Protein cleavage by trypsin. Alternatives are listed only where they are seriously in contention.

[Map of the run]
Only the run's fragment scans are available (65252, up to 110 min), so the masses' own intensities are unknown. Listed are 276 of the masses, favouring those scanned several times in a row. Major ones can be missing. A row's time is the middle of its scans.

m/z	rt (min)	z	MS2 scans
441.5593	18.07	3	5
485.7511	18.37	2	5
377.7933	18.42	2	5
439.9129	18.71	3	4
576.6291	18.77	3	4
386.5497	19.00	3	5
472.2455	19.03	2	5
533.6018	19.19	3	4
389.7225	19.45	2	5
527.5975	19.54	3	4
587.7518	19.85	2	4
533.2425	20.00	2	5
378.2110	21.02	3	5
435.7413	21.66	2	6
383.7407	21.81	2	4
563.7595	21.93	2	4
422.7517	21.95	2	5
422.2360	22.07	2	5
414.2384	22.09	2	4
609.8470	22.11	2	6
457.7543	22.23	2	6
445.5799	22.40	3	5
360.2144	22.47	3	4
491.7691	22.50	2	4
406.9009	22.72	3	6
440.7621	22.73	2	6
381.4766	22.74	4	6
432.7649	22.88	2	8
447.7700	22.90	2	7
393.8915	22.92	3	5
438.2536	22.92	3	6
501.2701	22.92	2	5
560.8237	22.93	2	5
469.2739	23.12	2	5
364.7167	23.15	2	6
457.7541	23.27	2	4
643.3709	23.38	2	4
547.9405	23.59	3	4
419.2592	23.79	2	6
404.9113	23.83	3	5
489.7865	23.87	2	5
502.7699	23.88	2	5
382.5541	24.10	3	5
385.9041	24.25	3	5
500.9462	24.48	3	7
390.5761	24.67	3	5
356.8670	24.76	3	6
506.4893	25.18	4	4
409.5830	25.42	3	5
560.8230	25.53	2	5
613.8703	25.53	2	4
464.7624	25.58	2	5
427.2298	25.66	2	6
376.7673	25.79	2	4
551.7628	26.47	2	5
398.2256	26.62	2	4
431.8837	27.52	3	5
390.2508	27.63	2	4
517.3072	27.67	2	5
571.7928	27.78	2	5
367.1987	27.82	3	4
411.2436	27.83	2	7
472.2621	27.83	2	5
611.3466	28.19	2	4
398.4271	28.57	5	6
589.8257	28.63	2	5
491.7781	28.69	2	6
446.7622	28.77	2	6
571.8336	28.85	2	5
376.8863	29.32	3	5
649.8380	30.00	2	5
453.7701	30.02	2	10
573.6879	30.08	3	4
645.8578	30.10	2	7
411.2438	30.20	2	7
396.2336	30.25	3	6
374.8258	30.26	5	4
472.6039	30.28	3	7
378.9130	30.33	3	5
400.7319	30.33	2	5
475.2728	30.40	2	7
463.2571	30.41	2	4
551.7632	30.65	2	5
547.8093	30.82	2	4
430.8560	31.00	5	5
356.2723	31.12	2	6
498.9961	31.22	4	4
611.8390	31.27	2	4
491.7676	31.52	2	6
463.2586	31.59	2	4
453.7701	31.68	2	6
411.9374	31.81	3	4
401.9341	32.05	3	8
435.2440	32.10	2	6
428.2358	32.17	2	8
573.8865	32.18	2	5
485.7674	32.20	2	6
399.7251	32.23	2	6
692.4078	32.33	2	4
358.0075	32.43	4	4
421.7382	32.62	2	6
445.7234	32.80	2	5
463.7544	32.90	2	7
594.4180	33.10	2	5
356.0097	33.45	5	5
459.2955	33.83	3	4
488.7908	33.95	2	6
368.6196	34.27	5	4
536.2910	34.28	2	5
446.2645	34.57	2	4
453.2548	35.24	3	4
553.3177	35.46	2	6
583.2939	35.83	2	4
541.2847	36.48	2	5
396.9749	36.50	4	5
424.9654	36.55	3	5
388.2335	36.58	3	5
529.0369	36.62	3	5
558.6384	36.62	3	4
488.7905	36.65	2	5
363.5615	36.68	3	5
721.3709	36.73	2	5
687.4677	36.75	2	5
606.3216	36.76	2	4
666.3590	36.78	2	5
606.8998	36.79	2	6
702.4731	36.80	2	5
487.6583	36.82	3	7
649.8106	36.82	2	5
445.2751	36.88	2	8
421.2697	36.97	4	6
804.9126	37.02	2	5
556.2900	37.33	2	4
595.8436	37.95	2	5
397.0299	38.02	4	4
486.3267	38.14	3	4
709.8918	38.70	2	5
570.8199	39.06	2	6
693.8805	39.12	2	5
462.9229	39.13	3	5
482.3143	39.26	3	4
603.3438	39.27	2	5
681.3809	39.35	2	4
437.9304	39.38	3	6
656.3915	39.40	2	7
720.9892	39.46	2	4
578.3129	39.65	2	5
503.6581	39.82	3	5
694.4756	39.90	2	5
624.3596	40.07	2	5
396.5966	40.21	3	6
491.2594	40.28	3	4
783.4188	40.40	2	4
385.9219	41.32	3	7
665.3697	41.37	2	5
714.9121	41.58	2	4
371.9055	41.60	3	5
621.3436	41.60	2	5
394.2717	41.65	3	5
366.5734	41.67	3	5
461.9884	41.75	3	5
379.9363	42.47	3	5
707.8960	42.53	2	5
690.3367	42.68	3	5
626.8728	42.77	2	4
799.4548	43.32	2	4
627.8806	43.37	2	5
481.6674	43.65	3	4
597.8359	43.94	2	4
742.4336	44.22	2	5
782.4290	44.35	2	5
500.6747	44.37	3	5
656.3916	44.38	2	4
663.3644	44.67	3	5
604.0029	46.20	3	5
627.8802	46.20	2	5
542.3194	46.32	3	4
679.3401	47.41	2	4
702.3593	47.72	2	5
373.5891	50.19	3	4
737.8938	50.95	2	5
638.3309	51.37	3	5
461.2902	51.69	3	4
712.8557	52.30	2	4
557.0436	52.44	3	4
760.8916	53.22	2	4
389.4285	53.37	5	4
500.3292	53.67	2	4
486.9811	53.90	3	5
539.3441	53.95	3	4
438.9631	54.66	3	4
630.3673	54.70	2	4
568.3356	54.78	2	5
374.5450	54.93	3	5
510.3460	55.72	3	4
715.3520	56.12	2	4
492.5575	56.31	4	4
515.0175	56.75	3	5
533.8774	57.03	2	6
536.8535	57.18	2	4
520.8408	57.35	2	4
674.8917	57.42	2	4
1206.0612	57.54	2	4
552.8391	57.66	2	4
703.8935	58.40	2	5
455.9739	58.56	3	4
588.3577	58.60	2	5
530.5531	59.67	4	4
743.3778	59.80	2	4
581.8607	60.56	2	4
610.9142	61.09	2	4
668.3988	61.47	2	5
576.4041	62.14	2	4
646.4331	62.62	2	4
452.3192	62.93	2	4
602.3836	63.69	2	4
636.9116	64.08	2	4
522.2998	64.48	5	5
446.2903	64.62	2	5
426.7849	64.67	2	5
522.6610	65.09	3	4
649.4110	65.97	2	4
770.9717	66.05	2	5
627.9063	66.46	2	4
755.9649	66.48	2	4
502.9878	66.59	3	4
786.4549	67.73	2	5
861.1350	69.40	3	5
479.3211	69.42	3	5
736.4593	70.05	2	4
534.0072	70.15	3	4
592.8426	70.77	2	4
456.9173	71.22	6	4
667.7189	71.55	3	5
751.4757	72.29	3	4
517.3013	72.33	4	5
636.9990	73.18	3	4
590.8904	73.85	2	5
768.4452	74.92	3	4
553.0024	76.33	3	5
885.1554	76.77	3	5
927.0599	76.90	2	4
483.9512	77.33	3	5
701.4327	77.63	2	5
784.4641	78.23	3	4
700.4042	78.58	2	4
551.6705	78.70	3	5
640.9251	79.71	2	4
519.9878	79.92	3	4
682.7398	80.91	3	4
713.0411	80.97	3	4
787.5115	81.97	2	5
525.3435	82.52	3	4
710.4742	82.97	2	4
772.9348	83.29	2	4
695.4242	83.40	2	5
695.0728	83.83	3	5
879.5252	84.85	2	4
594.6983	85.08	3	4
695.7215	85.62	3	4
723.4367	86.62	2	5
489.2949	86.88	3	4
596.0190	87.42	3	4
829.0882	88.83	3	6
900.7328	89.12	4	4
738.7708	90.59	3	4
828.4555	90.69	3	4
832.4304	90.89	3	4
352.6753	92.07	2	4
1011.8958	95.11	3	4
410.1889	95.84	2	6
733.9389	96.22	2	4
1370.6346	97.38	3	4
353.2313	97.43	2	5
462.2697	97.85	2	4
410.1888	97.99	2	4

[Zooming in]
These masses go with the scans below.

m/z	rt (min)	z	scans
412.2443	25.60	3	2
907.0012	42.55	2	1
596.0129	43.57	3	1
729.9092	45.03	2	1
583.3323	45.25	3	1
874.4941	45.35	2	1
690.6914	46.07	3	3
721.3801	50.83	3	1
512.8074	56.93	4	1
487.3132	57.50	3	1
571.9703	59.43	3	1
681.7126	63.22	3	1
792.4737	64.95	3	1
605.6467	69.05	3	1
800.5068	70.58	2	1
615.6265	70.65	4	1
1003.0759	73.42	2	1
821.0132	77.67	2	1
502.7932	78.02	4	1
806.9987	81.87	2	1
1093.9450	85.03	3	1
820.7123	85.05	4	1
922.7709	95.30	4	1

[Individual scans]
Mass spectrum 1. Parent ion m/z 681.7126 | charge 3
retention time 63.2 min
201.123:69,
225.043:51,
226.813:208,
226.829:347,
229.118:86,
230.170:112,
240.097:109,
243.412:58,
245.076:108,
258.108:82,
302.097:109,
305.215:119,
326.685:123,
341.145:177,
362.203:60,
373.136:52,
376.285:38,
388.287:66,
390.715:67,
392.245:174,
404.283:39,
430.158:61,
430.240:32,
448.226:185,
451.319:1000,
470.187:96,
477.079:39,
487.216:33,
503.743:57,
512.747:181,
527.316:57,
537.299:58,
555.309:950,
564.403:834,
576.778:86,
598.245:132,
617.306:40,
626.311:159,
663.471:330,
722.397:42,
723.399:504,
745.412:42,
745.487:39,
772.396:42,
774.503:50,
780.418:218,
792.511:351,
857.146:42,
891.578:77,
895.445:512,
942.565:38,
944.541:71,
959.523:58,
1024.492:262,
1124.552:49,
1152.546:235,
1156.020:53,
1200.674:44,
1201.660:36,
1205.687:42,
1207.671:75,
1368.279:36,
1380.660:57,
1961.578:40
Peptide: [+304.2071]-SYPAGDEQVEVLK[+304.2071] [very strong, 99%]
Assigned peaks: 451.319 is y1 | 564.403 is y2 | 663.471 is y3 | 792.511 is y4 | 891.578 is y5 | 392.245 is b1 | 555.309 is b2 | 723.399 is b4 | 780.418 is b5 | 895.445 is b6 | 1024.492 is b7 | 1152.546 is b8 | 1380.660 is b10 | 774.503 is y4-H2O | 537.299 is b2-H2O | 527.316 is a2 | 1124.552 is a8 | 201.123 is int VE-CO | 229.118 is int VE | 240.097 is int EQ-H2O | 245.076 is int DE | 258.108 is int EQ | 302.097 is int GDE | 341.145 is int PAGD | 373.136 is int DEQ | 430.158 is int GDEQ | 470.187 is int PAGDE | 598.245 is int PAGDEQ | 305.215 is tag ion

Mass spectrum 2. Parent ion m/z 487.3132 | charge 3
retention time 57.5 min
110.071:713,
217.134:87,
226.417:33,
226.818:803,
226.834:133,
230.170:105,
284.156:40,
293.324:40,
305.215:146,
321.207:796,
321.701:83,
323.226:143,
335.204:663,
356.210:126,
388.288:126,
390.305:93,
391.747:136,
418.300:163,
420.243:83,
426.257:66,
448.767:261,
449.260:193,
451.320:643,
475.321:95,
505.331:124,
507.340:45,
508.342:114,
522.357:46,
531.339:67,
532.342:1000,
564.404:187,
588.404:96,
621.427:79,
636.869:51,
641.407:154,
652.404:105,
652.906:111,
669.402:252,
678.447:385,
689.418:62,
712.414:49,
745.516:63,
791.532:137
Peptide: [+304.2071]-LGGHLNIK[+304.2071] [very strong, 99%]
Assigned peaks: 451.320 is y1 | 564.404 is y2 | 678.447 is y3 | 791.532 is y4 | 418.300 is b1 | 475.321 is b2 | 532.342 is b3 | 669.402 is b4 | 335.204 is b4²⁺ | 391.747 is b5²⁺ | 448.767 is b6²⁺ | 390.305 is a1 | 641.407 is a4 | 110.071 is H immonium | 305.215 is tag ion

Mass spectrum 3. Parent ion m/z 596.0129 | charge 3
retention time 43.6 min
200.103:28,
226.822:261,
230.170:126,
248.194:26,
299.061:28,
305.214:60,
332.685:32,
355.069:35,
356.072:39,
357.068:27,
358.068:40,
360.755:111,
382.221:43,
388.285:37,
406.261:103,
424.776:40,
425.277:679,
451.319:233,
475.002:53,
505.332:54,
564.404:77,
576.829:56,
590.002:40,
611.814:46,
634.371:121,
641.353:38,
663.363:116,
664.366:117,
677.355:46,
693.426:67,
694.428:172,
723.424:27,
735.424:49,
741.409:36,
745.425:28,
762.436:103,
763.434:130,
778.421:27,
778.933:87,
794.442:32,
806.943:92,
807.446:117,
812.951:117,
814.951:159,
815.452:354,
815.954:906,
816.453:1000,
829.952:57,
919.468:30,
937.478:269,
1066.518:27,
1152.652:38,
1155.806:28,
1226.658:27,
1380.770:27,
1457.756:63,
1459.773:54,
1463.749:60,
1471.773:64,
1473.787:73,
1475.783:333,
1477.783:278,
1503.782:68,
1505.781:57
Peptide: [+304.2071]-TVETSDERLK[+304.2071] [very strong, 99%]
Assigned peaks: 451.319 is y1 | 564.404 is y2 | 360.755 is y3²⁺ | 425.277 is y4²⁺ | 1152.652 is y7 | 576.829 is y7²⁺ | 641.353 is y8²⁺ | 1380.770 is y9 | 406.261 is b1 | 505.332 is b2 | 634.371 is b3 | 735.424 is b4 | 937.478 is b6 | 1066.518 is b7 | 611.814 is b8²⁺ | 919.468 is b6-H2O | 590.002 is precursor-H2O³⁺ | 305.214 is tag ion

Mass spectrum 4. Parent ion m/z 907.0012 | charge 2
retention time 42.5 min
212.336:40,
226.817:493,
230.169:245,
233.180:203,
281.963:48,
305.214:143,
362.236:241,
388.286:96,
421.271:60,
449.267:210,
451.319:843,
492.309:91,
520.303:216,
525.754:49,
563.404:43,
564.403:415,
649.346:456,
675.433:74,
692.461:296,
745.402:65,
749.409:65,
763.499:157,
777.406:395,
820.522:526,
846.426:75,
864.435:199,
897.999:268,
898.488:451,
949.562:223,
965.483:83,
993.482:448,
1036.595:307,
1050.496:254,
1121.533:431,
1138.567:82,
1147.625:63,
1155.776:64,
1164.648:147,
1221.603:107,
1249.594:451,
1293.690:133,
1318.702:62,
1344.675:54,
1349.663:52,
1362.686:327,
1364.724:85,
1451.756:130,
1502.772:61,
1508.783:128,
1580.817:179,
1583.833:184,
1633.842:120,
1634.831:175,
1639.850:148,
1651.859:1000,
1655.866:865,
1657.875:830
Peptide: [+304.2071]-GSAEQSEGAQLK[+304.2071] [very strong, 99%]
Assigned peaks: 451.319 is y1 | 564.403 is y2 | 692.461 is y3 | 763.499 is y4 | 820.522 is y5 | 949.562 is y6 | 1036.595 is y7 | 1164.648 is y8 | 1293.690 is y9 | 1364.724 is y10 | 1451.756 is y11 | 362.236 is b1 | 449.267 is b2 | 520.303 is b3 | 649.346 is b4 | 777.406 is b5 | 864.435 is b6 | 993.482 is b7 | 1050.496 is b8 | 1121.533 is b9 | 1249.594 is b10 | 1362.686 is b11 | 675.433 is y3-NH3 | 1147.625 is y8-NH3 | 846.426 is b6-H2O | 1344.675 is b11-H2O | 421.271 is a2 | 492.309 is a3 | 749.409 is a5 | 965.483 is a7 | 1221.603 is a10 | 897.999 is precursor-H2O²⁺ | 898.488 is precursor-NH3²⁺ | 305.214 is tag ion

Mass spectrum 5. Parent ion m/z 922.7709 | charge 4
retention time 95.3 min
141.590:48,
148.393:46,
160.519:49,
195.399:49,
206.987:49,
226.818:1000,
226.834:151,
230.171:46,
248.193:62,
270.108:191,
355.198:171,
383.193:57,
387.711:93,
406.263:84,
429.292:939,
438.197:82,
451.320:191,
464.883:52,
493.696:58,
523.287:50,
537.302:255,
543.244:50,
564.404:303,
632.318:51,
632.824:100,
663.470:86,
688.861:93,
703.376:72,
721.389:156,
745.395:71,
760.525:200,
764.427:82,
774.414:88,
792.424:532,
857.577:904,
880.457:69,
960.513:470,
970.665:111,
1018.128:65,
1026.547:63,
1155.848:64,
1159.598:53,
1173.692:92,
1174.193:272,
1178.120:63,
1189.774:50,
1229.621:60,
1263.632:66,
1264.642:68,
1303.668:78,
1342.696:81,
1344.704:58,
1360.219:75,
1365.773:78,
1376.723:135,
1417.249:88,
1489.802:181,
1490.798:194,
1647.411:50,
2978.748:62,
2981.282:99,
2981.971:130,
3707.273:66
Peptide: [+304.2071]-TMPSAPAPDGLPSETQIAQSLAHLLPPVLK[+304.2071] [strong, 90%]
Assigned peaks: 451.320 is y1 | 564.404 is y2 | 663.470 is y3 | 760.525 is y4 | 857.577 is y5 | 429.292 is y5²⁺ | 970.665 is y6 | 1173.692 is y19²⁺ | 406.263 is b1 | 537.302 is b2 | 721.389 is b4 | 792.424 is b5 | 960.513 is b7 | 1229.621 is b10 | 1342.696 is b11 | 703.376 is b4-H2O | 774.414 is b5-H2O | 764.427 is a5 | 270.108 is int PDG | 355.198 is int GLPS | 383.193 is int PDGL | 438.197 is int PAPDG | 543.244 is int PSETQ

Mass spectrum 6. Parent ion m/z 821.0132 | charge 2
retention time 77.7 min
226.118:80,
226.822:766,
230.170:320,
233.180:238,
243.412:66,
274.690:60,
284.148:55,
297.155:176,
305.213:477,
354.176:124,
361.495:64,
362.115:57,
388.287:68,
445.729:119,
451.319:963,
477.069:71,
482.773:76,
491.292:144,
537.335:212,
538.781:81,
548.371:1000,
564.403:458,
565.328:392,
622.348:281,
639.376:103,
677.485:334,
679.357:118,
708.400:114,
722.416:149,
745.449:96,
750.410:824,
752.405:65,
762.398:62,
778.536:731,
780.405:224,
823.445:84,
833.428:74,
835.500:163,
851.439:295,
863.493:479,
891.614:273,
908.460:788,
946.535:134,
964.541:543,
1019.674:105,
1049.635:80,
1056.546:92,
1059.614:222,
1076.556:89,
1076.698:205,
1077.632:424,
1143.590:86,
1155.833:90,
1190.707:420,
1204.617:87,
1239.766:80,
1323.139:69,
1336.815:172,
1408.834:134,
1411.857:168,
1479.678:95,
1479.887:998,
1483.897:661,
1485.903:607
Peptide: [+304.2071]-PYGQITLLK[+304.2071] [very strong, 99%]
Assigned peaks: 451.319 is y1 | 564.403 is y2 | 677.485 is y3 | 778.536 is y4 | 891.614 is y5 | 1019.674 is y6 | 1076.698 is y7 | 1239.766 is y8 | 565.328 is b2 | 622.348 is b3 | 750.410 is b4 | 863.493 is b5 | 964.541 is b6 | 1077.632 is b7 | 1190.707 is b8 | 946.535 is b6-H2O | 1059.614 is b7-H2O | 537.335 is a2 | 722.416 is a4 | 835.500 is a5 | 1049.635 is a7 | 305.213 is tag ion

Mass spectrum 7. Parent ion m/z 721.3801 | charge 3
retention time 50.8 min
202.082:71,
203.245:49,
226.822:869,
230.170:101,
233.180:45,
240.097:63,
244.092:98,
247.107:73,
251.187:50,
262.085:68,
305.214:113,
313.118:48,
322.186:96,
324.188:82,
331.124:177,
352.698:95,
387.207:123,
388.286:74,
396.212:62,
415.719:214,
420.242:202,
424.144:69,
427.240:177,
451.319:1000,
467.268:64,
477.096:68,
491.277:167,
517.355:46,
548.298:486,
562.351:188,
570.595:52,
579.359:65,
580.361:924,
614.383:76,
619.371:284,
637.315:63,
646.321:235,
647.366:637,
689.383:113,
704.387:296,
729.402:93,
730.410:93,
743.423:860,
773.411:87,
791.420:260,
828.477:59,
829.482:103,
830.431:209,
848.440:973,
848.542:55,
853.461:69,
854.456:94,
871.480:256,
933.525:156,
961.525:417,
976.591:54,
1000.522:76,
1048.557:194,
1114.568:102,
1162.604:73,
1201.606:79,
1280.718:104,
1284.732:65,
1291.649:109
Peptide: [+304.2071]-DAGVGSGISNEQYEK[+304.2071] [very strong, 99%]
Assigned peaks: 451.319 is y1 | 580.361 is y2 | 743.423 is y3 | 871.480 is y4 | 1000.522 is y5 | 1114.568 is y6 | 1201.606 is y7 | 420.242 is b1 | 491.277 is b2 | 548.298 is b3 | 647.366 is b4 | 704.387 is b5 | 791.420 is b6 | 848.440 is b7 | 961.525 is b8 | 1048.557 is b9 | 1162.604 is b10 | 1291.649 is b11 | 562.351 is y2-H2O | 854.456 is y4-NH3 | 427.240 is y4-H2O²⁺ | 773.411 is b6-H2O | 830.431 is b7-H2O | 619.371 is a4 | 933.525 is a8 | 202.082 is int SN | 244.092 is int NE | 331.124 is int SNE | 305.214 is tag ion

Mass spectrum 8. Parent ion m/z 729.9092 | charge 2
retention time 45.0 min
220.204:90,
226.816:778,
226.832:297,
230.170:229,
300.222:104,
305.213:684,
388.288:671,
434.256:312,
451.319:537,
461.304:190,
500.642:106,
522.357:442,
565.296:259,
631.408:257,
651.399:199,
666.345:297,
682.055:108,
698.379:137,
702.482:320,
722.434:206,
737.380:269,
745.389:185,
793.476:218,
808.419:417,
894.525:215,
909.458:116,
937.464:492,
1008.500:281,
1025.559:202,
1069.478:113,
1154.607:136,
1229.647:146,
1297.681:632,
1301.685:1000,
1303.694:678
Peptide: [+304.2071]-DM[+15.9949]AVAEAK[+304.2071] [weak, 55%]; alternatively [+304.2071]-DM[+15.9949]VAAEAK[+304.2071] [weak, 40%]
Assigned peaks, taking the likeliest candidate: 451.319 is y1 | 522.357 is y2 | 651.399 is y3 | 722.434 is y4 | 737.380 is b4 | 808.419 is b5 | 937.464 is b6 | 1008.500 is b7 | 305.213 is tag ion

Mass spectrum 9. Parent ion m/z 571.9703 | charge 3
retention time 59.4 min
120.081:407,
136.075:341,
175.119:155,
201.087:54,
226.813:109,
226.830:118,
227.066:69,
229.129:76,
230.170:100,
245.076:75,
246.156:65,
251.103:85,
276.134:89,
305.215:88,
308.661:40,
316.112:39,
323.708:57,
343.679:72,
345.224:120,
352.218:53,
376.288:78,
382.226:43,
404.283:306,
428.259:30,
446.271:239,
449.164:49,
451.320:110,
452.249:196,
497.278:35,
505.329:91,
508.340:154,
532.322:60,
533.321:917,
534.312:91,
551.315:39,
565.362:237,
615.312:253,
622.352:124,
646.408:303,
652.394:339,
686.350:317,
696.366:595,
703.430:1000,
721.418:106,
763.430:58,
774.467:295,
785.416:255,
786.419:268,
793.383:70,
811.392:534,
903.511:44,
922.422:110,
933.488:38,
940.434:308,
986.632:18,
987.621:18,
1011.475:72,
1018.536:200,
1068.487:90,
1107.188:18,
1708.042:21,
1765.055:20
Peptide: [+304.2071]-VELGAEDYSTVAR [very strong, 99%]
Assigned peaks: 175.119 is y1 | 246.156 is y2 | 345.224 is y3 | 446.271 is y4 | 696.366 is y6 | 811.392 is y7 | 940.434 is y8 | 1011.475 is y9 | 1068.487 is y10 | 404.283 is b1 | 533.321 is b2 | 646.408 is b3 | 703.430 is b4 | 774.467 is b5 | 903.511 is b6 | 1018.536 is b7 | 229.129 is y2-NH3 | 428.259 is y4-H2O | 793.383 is y7-H2O | 922.422 is y8-H2O | 376.288 is a1 | 505.329 is a2 | 201.087 is int AE | 227.066 is int ED-H2O | 245.076 is int ED | 251.103 is int YS | 316.112 is int AED | 136.075 is Y immonium | 305.215 is tag ion

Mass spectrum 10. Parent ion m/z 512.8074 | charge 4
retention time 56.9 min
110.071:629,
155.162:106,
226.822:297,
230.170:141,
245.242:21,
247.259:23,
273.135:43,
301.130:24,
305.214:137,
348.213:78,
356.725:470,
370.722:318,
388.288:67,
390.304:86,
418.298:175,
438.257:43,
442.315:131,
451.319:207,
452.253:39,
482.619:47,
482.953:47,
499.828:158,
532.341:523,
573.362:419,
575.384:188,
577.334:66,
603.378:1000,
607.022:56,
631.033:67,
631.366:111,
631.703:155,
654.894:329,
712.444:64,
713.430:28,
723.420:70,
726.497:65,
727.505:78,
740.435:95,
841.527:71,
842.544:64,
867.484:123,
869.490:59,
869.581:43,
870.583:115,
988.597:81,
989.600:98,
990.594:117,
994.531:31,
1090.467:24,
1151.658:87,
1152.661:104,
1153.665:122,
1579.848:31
Peptide: [+304.2071]-INAHYFDK[+304.2071]K[+304.2071] [very strong, 99%]
Assigned peaks: 451.319 is y1 | 442.315 is y2²⁺ | 499.828 is y3²⁺ | 573.362 is y4²⁺ | 654.894 is y5²⁺ | 723.420 is y6²⁺ | 482.619 is y6³⁺ | 418.298 is b1 | 532.341 is b2 | 603.378 is b3 | 740.435 is b4 | 370.722 is b4²⁺ | 452.253 is b5²⁺ | 390.304 is a1 | 575.384 is a3 | 712.444 is a4 | 273.135 is int HY-CO | 301.130 is int HY | 110.071 is H immonium | 305.214 is tag ion | 482.953 is y6³⁺ 13C

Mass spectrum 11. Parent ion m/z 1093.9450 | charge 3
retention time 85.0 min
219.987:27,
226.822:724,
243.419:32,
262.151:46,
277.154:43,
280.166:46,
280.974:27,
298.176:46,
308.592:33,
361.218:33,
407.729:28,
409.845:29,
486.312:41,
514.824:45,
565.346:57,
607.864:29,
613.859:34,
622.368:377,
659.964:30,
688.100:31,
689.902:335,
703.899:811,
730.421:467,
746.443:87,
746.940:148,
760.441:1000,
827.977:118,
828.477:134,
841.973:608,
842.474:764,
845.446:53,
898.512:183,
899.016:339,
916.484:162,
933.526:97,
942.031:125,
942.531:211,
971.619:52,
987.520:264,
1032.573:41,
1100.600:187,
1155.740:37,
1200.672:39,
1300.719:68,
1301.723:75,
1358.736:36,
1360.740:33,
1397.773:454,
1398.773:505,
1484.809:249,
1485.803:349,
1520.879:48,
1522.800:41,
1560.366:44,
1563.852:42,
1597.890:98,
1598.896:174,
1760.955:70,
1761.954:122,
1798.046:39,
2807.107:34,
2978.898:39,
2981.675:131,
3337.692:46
Peptide: [+304.2071]-K[+304.2071]AYGTNYLYLSPTVIAADGVNVVSR [very strong, 99%]
Assigned peaks: 262.151 is y2 | 361.218 is y3 | 730.421 is y7 | 845.446 is y8 | 916.484 is y9 | 987.520 is y10 | 1100.600 is y11 | 1300.719 is y13 | 1397.773 is y14 | 1484.809 is y15 | 1597.890 is y16 | 1760.955 is y17 | 971.619 is b3 | 486.312 is b3²⁺ | 514.824 is b4²⁺ | 565.346 is b5²⁺ | 622.368 is b6²⁺ | 703.899 is b7²⁺ | 760.441 is b8²⁺ | 841.973 is b9²⁺ | 898.512 is b10²⁺ | 942.031 is b11²⁺ | 613.859 is b6-NH3²⁺ | 933.526 is b11-NH3²⁺ | 1032.573 is b13-NH3²⁺ | 277.154 is int YL | 280.166 is int LSP-H2O | 298.176 is int LSP | 842.474 is b9²⁺ 13C | 899.016 is b10²⁺ 13C | 942.531 is b11²⁺ 13C | 1301.723 is y13 13C | 1398.773 is y14 13C | 1485.803 is y15 13C | 1598.896 is y16 13C | 1761.954 is y17 13C

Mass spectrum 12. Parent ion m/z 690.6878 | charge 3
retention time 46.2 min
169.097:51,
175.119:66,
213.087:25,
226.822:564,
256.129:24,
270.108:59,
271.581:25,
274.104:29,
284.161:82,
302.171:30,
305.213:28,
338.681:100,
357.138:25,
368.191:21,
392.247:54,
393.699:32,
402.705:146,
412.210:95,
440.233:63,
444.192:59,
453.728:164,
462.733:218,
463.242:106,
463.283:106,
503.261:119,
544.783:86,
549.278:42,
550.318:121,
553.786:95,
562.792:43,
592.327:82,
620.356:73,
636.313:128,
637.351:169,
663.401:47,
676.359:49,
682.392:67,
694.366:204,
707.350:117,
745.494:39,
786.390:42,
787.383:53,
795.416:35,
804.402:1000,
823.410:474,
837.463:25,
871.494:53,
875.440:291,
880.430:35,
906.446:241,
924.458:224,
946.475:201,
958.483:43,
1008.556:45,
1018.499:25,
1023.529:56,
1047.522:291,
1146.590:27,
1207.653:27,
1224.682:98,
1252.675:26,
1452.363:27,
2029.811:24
Peptide: [+304.2071]-SASSGETVTAAPASGMVSR [very strong, 99%]
Assigned peaks: 175.119 is y1 | 549.278 is y5 | 636.313 is y6 | 707.350 is y7 | 804.402 is y8 | 402.705 is y8²⁺ | 875.440 is y9 | 946.475 is y10 | 1047.522 is y11 | 1146.590 is y12 | 392.247 is b1 | 463.283 is b2 | 550.318 is b3 | 637.351 is b4 | 694.366 is b5 | 823.410 is b6 | 924.458 is b7 | 1023.529 is b8 | 786.390 is y8-H2O | 787.383 is y8-NH3 | 393.699 is y8-H2O²⁺ | 676.359 is b5-H2O | 906.446 is b7-H2O | 795.416 is a6 | 169.097 is int AP | 256.129 is int PAS | 274.104 is int SGE | 284.161 is int TVT-H2O | 302.171 is int TVT | 444.192 is int PASGM | 305.213 is tag ion

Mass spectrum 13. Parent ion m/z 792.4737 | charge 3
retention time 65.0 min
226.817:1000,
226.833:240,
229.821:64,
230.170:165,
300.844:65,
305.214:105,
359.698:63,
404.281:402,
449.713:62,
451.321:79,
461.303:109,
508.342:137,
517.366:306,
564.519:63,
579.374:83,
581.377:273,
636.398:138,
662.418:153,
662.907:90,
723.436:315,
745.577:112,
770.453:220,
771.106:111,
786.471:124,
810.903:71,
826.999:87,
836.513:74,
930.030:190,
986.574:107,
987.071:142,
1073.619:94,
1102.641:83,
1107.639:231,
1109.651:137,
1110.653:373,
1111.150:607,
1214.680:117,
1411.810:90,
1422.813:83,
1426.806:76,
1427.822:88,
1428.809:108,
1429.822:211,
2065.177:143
Peptide: [+304.2071]-VLPK[+304.2071]DYTNISGAGK[+304.2071] [very strong, 99%]
Assigned peaks: 451.321 is y1 | 508.342 is y2 | 579.374 is y3 | 636.398 is y4 | 723.436 is y5 | 836.513 is y6 | 1214.680 is y9 | 930.030 is y12²⁺ | 986.574 is y13²⁺ | 404.281 is b1 | 517.366 is b2 | 581.377 is b5²⁺ | 662.907 is b6²⁺ | 770.453 is b8²⁺ | 826.999 is b9²⁺ | 786.471 is precursor-H2O³⁺ | 305.214 is tag ion | 987.071 is y13²⁺ 13C

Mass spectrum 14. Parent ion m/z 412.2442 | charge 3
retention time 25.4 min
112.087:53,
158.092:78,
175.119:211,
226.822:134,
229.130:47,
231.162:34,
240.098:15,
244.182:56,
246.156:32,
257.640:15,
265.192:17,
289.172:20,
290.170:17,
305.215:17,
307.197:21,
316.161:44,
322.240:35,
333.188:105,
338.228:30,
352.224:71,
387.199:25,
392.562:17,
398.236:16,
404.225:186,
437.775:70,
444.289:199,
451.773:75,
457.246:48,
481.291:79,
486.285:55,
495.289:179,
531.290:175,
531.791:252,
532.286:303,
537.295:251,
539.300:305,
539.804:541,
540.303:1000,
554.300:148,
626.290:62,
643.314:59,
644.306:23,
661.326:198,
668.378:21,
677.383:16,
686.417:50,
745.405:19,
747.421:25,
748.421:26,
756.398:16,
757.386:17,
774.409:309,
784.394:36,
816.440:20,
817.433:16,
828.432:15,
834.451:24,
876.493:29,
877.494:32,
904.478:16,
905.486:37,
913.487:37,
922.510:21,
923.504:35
Peptide: [+304.2071]-RIEQASAR [very strong, 99%]
Assigned peaks: 175.119 is y1 | 246.156 is y2 | 333.188 is y3 | 404.225 is y4 | 532.286 is y5 | 661.326 is y6 | 774.409 is y7 | 231.162 is b1²⁺ | 352.224 is b3²⁺ | 451.773 is b5²⁺ | 495.289 is b6²⁺ | 158.092 is y1-NH3 | 229.130 is y2-NH3 | 316.161 is y3-NH3 | 387.199 is y4-NH3 | 257.640 is y5-H2O²⁺ | 643.314 is y6-H2O | 644.306 is y6-NH3 | 756.398 is y7-H2O | 757.386 is y7-NH3 | 686.417 is b3-NH3 | 486.285 is b6-H2O²⁺ | 112.087 is R-NH3 immonium | 305.215 is tag ion

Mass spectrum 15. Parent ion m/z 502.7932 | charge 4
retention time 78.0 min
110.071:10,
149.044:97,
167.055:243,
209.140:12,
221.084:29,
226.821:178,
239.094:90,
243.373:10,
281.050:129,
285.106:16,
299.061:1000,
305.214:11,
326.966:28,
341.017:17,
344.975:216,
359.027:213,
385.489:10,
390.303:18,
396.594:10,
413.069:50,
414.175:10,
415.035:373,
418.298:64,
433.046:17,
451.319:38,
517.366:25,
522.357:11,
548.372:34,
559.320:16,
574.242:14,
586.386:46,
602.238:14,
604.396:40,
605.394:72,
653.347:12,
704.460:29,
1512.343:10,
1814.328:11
Peptide: [+304.2071]-IVSVGMFEHVGPK[+304.2071] [strong, 90%]
Assigned peaks: 451.319 is y1 | 548.372 is y2 | 605.394 is y3 | 704.460 is y4 | 559.320 is y7²⁺ | 653.347 is y9²⁺ | 418.298 is b1 | 517.366 is b2 | 604.396 is b3 | 586.386 is b3-H2O | 390.303 is a1 | 110.071 is H immonium | 305.214 is tag ion

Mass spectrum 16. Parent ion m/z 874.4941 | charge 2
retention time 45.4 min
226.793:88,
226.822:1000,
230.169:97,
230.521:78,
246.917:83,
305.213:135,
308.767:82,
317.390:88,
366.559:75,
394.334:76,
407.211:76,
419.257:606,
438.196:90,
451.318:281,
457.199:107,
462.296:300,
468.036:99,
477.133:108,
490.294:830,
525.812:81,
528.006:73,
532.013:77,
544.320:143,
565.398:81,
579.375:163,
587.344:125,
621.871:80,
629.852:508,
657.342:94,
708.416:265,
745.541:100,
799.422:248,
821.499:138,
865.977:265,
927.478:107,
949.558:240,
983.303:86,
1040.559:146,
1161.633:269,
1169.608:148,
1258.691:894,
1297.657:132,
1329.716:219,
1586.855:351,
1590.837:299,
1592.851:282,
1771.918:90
Peptide: [+304.2071]-NAPPDQIEQK[+304.2071] [very strong, 99%]
Assigned peaks: 451.318 is y1 | 579.375 is y2 | 708.416 is y3 | 821.499 is y4 | 949.558 is y5 | 1161.633 is y7 | 1258.691 is y8 | 629.852 is y8²⁺ | 1329.716 is y9 | 419.257 is b1 | 490.294 is b2 | 587.344 is b3 | 799.422 is b5 | 927.478 is b6 | 1040.559 is b7 | 1169.608 is b8 | 1297.657 is b9 | 462.296 is a2 | 865.977 is precursor-NH3²⁺ | 438.196 is int PPDQ | 305.213 is tag ion

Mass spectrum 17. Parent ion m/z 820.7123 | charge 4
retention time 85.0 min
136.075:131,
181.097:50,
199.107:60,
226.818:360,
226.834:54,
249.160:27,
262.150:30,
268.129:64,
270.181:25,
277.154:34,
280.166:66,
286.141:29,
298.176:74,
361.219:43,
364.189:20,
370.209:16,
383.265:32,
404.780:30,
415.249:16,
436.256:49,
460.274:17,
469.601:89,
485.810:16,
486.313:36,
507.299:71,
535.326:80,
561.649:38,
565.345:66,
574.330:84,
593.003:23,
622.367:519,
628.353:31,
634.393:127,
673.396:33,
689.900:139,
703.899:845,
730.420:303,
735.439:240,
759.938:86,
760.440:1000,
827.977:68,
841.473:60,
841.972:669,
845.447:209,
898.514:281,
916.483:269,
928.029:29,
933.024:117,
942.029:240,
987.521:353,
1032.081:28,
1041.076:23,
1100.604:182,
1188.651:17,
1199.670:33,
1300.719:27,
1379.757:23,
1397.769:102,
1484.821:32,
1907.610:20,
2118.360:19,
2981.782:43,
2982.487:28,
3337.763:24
The same neutral mass as scan 11, in a different charge state and at about the same time. The peaks in common include scan 11's y3, y7, y8, y9, y10, y11, y13 and y14.
Peptide: [+304.2071]-K[+304.2071]AYGTNYLYLSPTVIAADGVNVVSR [very strong, 99%]
Assigned peaks: 262.150 is y2 | 361.219 is y3 | 574.330 is y5 | 673.396 is y6 | 730.420 is y7 | 845.447 is y8 | 916.483 is y9 | 987.521 is y10 | 1100.604 is y11 | 1199.670 is y12 | 1300.719 is y13 | 1397.769 is y14 | 404.780 is b2²⁺ | 486.313 is b3²⁺ | 565.345 is b5²⁺ | 622.367 is b6²⁺ | 703.899 is b7²⁺ | 760.440 is b8²⁺ | 841.972 is b9²⁺ | 898.514 is b10²⁺ | 942.029 is b11²⁺ | 1041.076 is b13²⁺ | 1379.757 is y14-H2O | 933.024 is b11-H2O²⁺ | 1032.081 is b13-H2O²⁺ | 181.097 is int PT-H2O | 199.107 is int PT | 249.160 is int YL-CO | 268.129 is int SPT-H2O | 277.154 is int YL | 280.166 is int LSP-H2O | 286.141 is int SPT | 298.176 is int LSP | 364.189 is int YLS | 370.209 is int GVNV | 136.075 is Y immonium

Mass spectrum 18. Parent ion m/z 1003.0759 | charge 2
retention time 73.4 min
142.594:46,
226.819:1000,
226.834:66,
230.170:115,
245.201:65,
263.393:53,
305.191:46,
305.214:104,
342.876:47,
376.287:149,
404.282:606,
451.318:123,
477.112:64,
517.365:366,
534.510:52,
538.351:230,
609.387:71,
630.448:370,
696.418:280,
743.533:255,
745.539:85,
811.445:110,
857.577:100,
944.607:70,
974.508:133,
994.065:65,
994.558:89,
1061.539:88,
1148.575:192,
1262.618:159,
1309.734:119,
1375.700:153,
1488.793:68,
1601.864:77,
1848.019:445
Peptide: [+304.2071]-VILLNSSYDSASK[+304.2071] [very strong, 99%]
Assigned peaks: 451.318 is y1 | 538.351 is y2 | 609.387 is y3 | 696.418 is y4 | 811.445 is y5 | 974.508 is y6 | 1061.539 is y7 | 1148.575 is y8 | 1262.618 is y9 | 1375.700 is y10 | 1488.793 is y11 | 1601.864 is y12 | 404.282 is b1 | 517.365 is b2 | 630.448 is b3 | 743.533 is b4 | 857.577 is b5 | 944.607 is b6 | 1309.734 is b9 | 376.287 is a1 | 994.065 is precursor-H2O²⁺ | 994.558 is precursor-NH3²⁺ | 305.214 is tag ion

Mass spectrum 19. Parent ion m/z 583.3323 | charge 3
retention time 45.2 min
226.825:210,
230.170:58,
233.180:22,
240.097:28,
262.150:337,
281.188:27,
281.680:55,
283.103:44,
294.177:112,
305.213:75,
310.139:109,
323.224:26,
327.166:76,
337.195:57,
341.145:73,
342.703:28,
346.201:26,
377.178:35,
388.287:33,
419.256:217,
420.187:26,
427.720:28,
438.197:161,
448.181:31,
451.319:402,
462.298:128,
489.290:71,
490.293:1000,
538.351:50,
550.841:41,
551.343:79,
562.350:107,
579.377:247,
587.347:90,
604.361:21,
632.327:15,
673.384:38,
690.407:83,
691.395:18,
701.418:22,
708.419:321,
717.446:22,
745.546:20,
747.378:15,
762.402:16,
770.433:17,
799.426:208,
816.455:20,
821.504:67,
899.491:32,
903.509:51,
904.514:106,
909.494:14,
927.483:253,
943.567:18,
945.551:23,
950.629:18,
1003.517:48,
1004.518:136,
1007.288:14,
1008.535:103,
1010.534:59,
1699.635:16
The same neutral mass as scan 16, at another charge and at about the same time. Shared peaks include that scan's b2, b3, b5, b6, y1, y2, y3 and y4.
Peptide: [+304.2071]-NAPPDQIEQK[+304.2071] [very strong, 99%]
Assigned peaks: 451.319 is y1 | 579.377 is y2 | 708.419 is y3 | 821.504 is y4 | 419.256 is b1 | 490.293 is b2 | 587.347 is b3 | 799.426 is b5 | 927.483 is b6 | 562.350 is y2-NH3 | 281.680 is y2-NH3²⁺ | 690.407 is y3-H2O | 691.395 is y3-NH3 | 346.201 is y3-NH3²⁺ | 462.298 is a2 | 899.491 is a6 | 310.139 is int PPD | 341.145 is int PDQ | 438.197 is int PPDQ | 305.213 is tag ion

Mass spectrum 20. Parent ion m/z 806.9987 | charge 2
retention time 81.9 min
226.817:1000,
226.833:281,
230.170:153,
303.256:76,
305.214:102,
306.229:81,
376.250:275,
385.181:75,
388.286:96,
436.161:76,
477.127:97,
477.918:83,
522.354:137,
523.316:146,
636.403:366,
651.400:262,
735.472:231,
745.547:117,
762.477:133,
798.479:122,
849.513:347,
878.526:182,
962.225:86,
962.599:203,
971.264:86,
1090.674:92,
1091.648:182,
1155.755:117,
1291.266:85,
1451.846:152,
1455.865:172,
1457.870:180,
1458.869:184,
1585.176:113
Peptide: [+304.2071]-AFLVNIEK[+304.2071]A [very strong, 99%]
Assigned peaks: 522.354 is y2 | 651.400 is y3 | 878.526 is y5 | 1090.674 is y7 | 376.250 is b1 | 523.316 is b2 | 636.403 is b3 | 735.472 is b4 | 849.513 is b5 | 962.599 is b6 | 1091.648 is b7 | 762.477 is b8²⁺ | 798.479 is precursor-NH3²⁺ | 305.214 is tag ion

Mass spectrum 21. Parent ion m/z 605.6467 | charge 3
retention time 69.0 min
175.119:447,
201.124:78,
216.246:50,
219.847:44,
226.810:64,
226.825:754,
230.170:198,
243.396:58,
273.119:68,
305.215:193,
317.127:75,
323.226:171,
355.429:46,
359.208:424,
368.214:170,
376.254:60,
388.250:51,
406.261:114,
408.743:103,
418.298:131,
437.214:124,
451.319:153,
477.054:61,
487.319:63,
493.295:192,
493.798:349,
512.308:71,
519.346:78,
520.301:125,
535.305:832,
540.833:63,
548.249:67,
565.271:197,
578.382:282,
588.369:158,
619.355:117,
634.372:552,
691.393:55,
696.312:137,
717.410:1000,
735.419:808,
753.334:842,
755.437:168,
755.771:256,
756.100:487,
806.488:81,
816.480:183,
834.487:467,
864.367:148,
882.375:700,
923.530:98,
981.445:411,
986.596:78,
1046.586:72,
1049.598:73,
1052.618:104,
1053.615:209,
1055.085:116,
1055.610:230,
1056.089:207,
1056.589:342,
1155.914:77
Peptide: [+304.2071]-TEVTVVEGMQFDR [very strong, 99%]
Assigned peaks: 175.119 is y1 | 437.214 is y3 | 565.271 is y4 | 696.312 is y5 | 753.334 is y6 | 882.375 is y7 | 981.445 is y8 | 406.261 is b1 | 535.305 is b2 | 634.372 is b3 | 735.419 is b4 | 834.487 is b5 | 273.119 is y2-NH3 | 548.249 is y4-NH3 | 864.367 is y7-H2O | 717.410 is b4-H2O | 816.480 is b5-H2O | 806.488 is a5 | 201.124 is int VT | 317.127 is int GMQ | 305.215 is tag ion

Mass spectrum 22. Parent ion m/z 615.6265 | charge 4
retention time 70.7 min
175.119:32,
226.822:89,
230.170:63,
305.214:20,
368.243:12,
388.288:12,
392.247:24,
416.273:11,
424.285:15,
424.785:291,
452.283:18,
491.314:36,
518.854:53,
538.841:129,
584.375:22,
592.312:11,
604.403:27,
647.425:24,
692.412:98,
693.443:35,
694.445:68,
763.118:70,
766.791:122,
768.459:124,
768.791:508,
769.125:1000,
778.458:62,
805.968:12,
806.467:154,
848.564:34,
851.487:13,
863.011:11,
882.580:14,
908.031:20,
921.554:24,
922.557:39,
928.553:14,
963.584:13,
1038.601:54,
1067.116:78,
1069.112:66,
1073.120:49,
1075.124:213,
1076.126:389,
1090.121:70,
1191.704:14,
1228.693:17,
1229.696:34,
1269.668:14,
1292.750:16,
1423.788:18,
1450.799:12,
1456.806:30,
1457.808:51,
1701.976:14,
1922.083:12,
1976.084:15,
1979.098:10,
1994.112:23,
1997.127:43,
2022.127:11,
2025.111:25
Peptide: [+304.2071]-SVIK[+304.2071]MTDLDLAGK[+304.2071]R [very strong, 99%]
Assigned peaks: 175.119 is y1 | 368.243 is y4²⁺ | 848.564 is y5 | 424.785 is y5²⁺ | 963.584 is y6 | 538.841 is y7²⁺ | 1191.704 is y8 | 1292.750 is y9 | 1423.788 is y10 | 928.553 is y11²⁺ | 392.247 is b1 | 491.314 is b2 | 604.403 is b3 | 518.854 is b4²⁺ | 584.375 is b5²⁺ | 692.412 is b7²⁺ | 806.467 is b9²⁺ | 863.011 is b10²⁺ | 416.273 is y5-NH3²⁺ | 305.214 is tag ion

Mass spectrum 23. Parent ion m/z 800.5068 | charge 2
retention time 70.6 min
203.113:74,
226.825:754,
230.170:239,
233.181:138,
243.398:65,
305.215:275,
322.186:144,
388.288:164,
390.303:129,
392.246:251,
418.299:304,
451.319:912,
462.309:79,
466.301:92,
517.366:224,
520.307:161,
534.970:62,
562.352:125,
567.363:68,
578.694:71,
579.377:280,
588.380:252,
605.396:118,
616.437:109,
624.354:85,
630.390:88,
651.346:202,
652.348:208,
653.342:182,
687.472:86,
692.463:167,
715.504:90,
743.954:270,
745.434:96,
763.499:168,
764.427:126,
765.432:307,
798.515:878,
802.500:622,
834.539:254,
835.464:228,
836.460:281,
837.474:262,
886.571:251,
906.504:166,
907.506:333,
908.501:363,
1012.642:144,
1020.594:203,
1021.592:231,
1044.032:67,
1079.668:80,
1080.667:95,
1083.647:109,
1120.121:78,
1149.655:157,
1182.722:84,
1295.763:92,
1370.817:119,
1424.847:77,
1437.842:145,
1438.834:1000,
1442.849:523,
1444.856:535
Peptide: [+304.2071]-LVGLDPIHK[+304.2071] [very strong, 99%]
Assigned peaks: 451.319 is y1 | 588.380 is y2 | 798.515 is y4 | 1083.647 is y7 | 1182.722 is y8 | 418.299 is b1 | 517.366 is b2 | 687.472 is b4 | 802.500 is b5 | 1012.642 is b7 | 390.303 is a1 | 305.215 is tag ion
Probably co-isolated: [+304.2071]-SQMLAALQK[+304.2071], charge 2, m/z 799.48; its peaks: 520.307 is b2 | 579.377 is y2 | 651.346 is b3 | 692.463 is y3 | 763.499 is y4 | 764.427 is b4 | 834.539 is y5 | 835.464 is b5 | 906.504 is b6

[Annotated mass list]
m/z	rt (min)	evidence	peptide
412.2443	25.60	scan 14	[+304.2071]-RIEQASAR
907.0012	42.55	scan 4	[+304.2071]-GSAEQSEGAQLK[+304.2071]
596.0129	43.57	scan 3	[+304.2071]-TVETSDERLK[+304.2071]
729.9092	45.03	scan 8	[+304.2071]-DM[+15.9949]AVAEAK[+304.2071] (uncertain)
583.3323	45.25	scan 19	[+304.2071]-NAPPDQIEQK[+304.2071]
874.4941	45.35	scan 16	[+304.2071]-NAPPDQIEQK[+304.2071]
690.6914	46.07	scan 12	[+304.2071]-SASSGETVTAAPASGMVSR
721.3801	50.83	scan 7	[+304.2071]-DAGVGSGISNEQYEK[+304.2071]
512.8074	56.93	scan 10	[+304.2071]-INAHYFDK[+304.2071]K[+304.2071]
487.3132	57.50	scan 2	[+304.2071]-LGGHLNIK[+304.2071]
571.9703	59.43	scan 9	[+304.2071]-VELGAEDYSTVAR
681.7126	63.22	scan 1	[+304.2071]-SYPAGDEQVEVLK[+304.2071]
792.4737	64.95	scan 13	[+304.2071]-VLPK[+304.2071]DYTNISGAGK[+304.2071]
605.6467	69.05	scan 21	[+304.2071]-TEVTVVEGMQFDR
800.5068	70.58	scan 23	[+304.2071]-LVGLDPIHK[+304.2071]
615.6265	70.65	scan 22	[+304.2071]-SVIK[+304.2071]MTDLDLAGK[+304.2071]R
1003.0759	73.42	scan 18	[+304.2071]-VILLNSSYDSASK[+304.2071]
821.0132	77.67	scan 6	[+304.2071]-PYGQITLLK[+304.2071]
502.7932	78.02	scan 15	[+304.2071]-IVSVGMFEHVGPK[+304.2071]
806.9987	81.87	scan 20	[+304.2071]-AFLVNIEK[+304.2071]A
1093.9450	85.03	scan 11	[+304.2071]-K[+304.2071]AYGTNYLYLSPTVIAADGVNVVSR
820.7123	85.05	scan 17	[+304.2071]-K[+304.2071]AYGTNYLYLSPTVIAADGVNVVSR
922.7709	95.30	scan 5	[+304.2071]-TMPSAPAPDGLPSETQIAQSLAHLLPPVLK[+304.2071]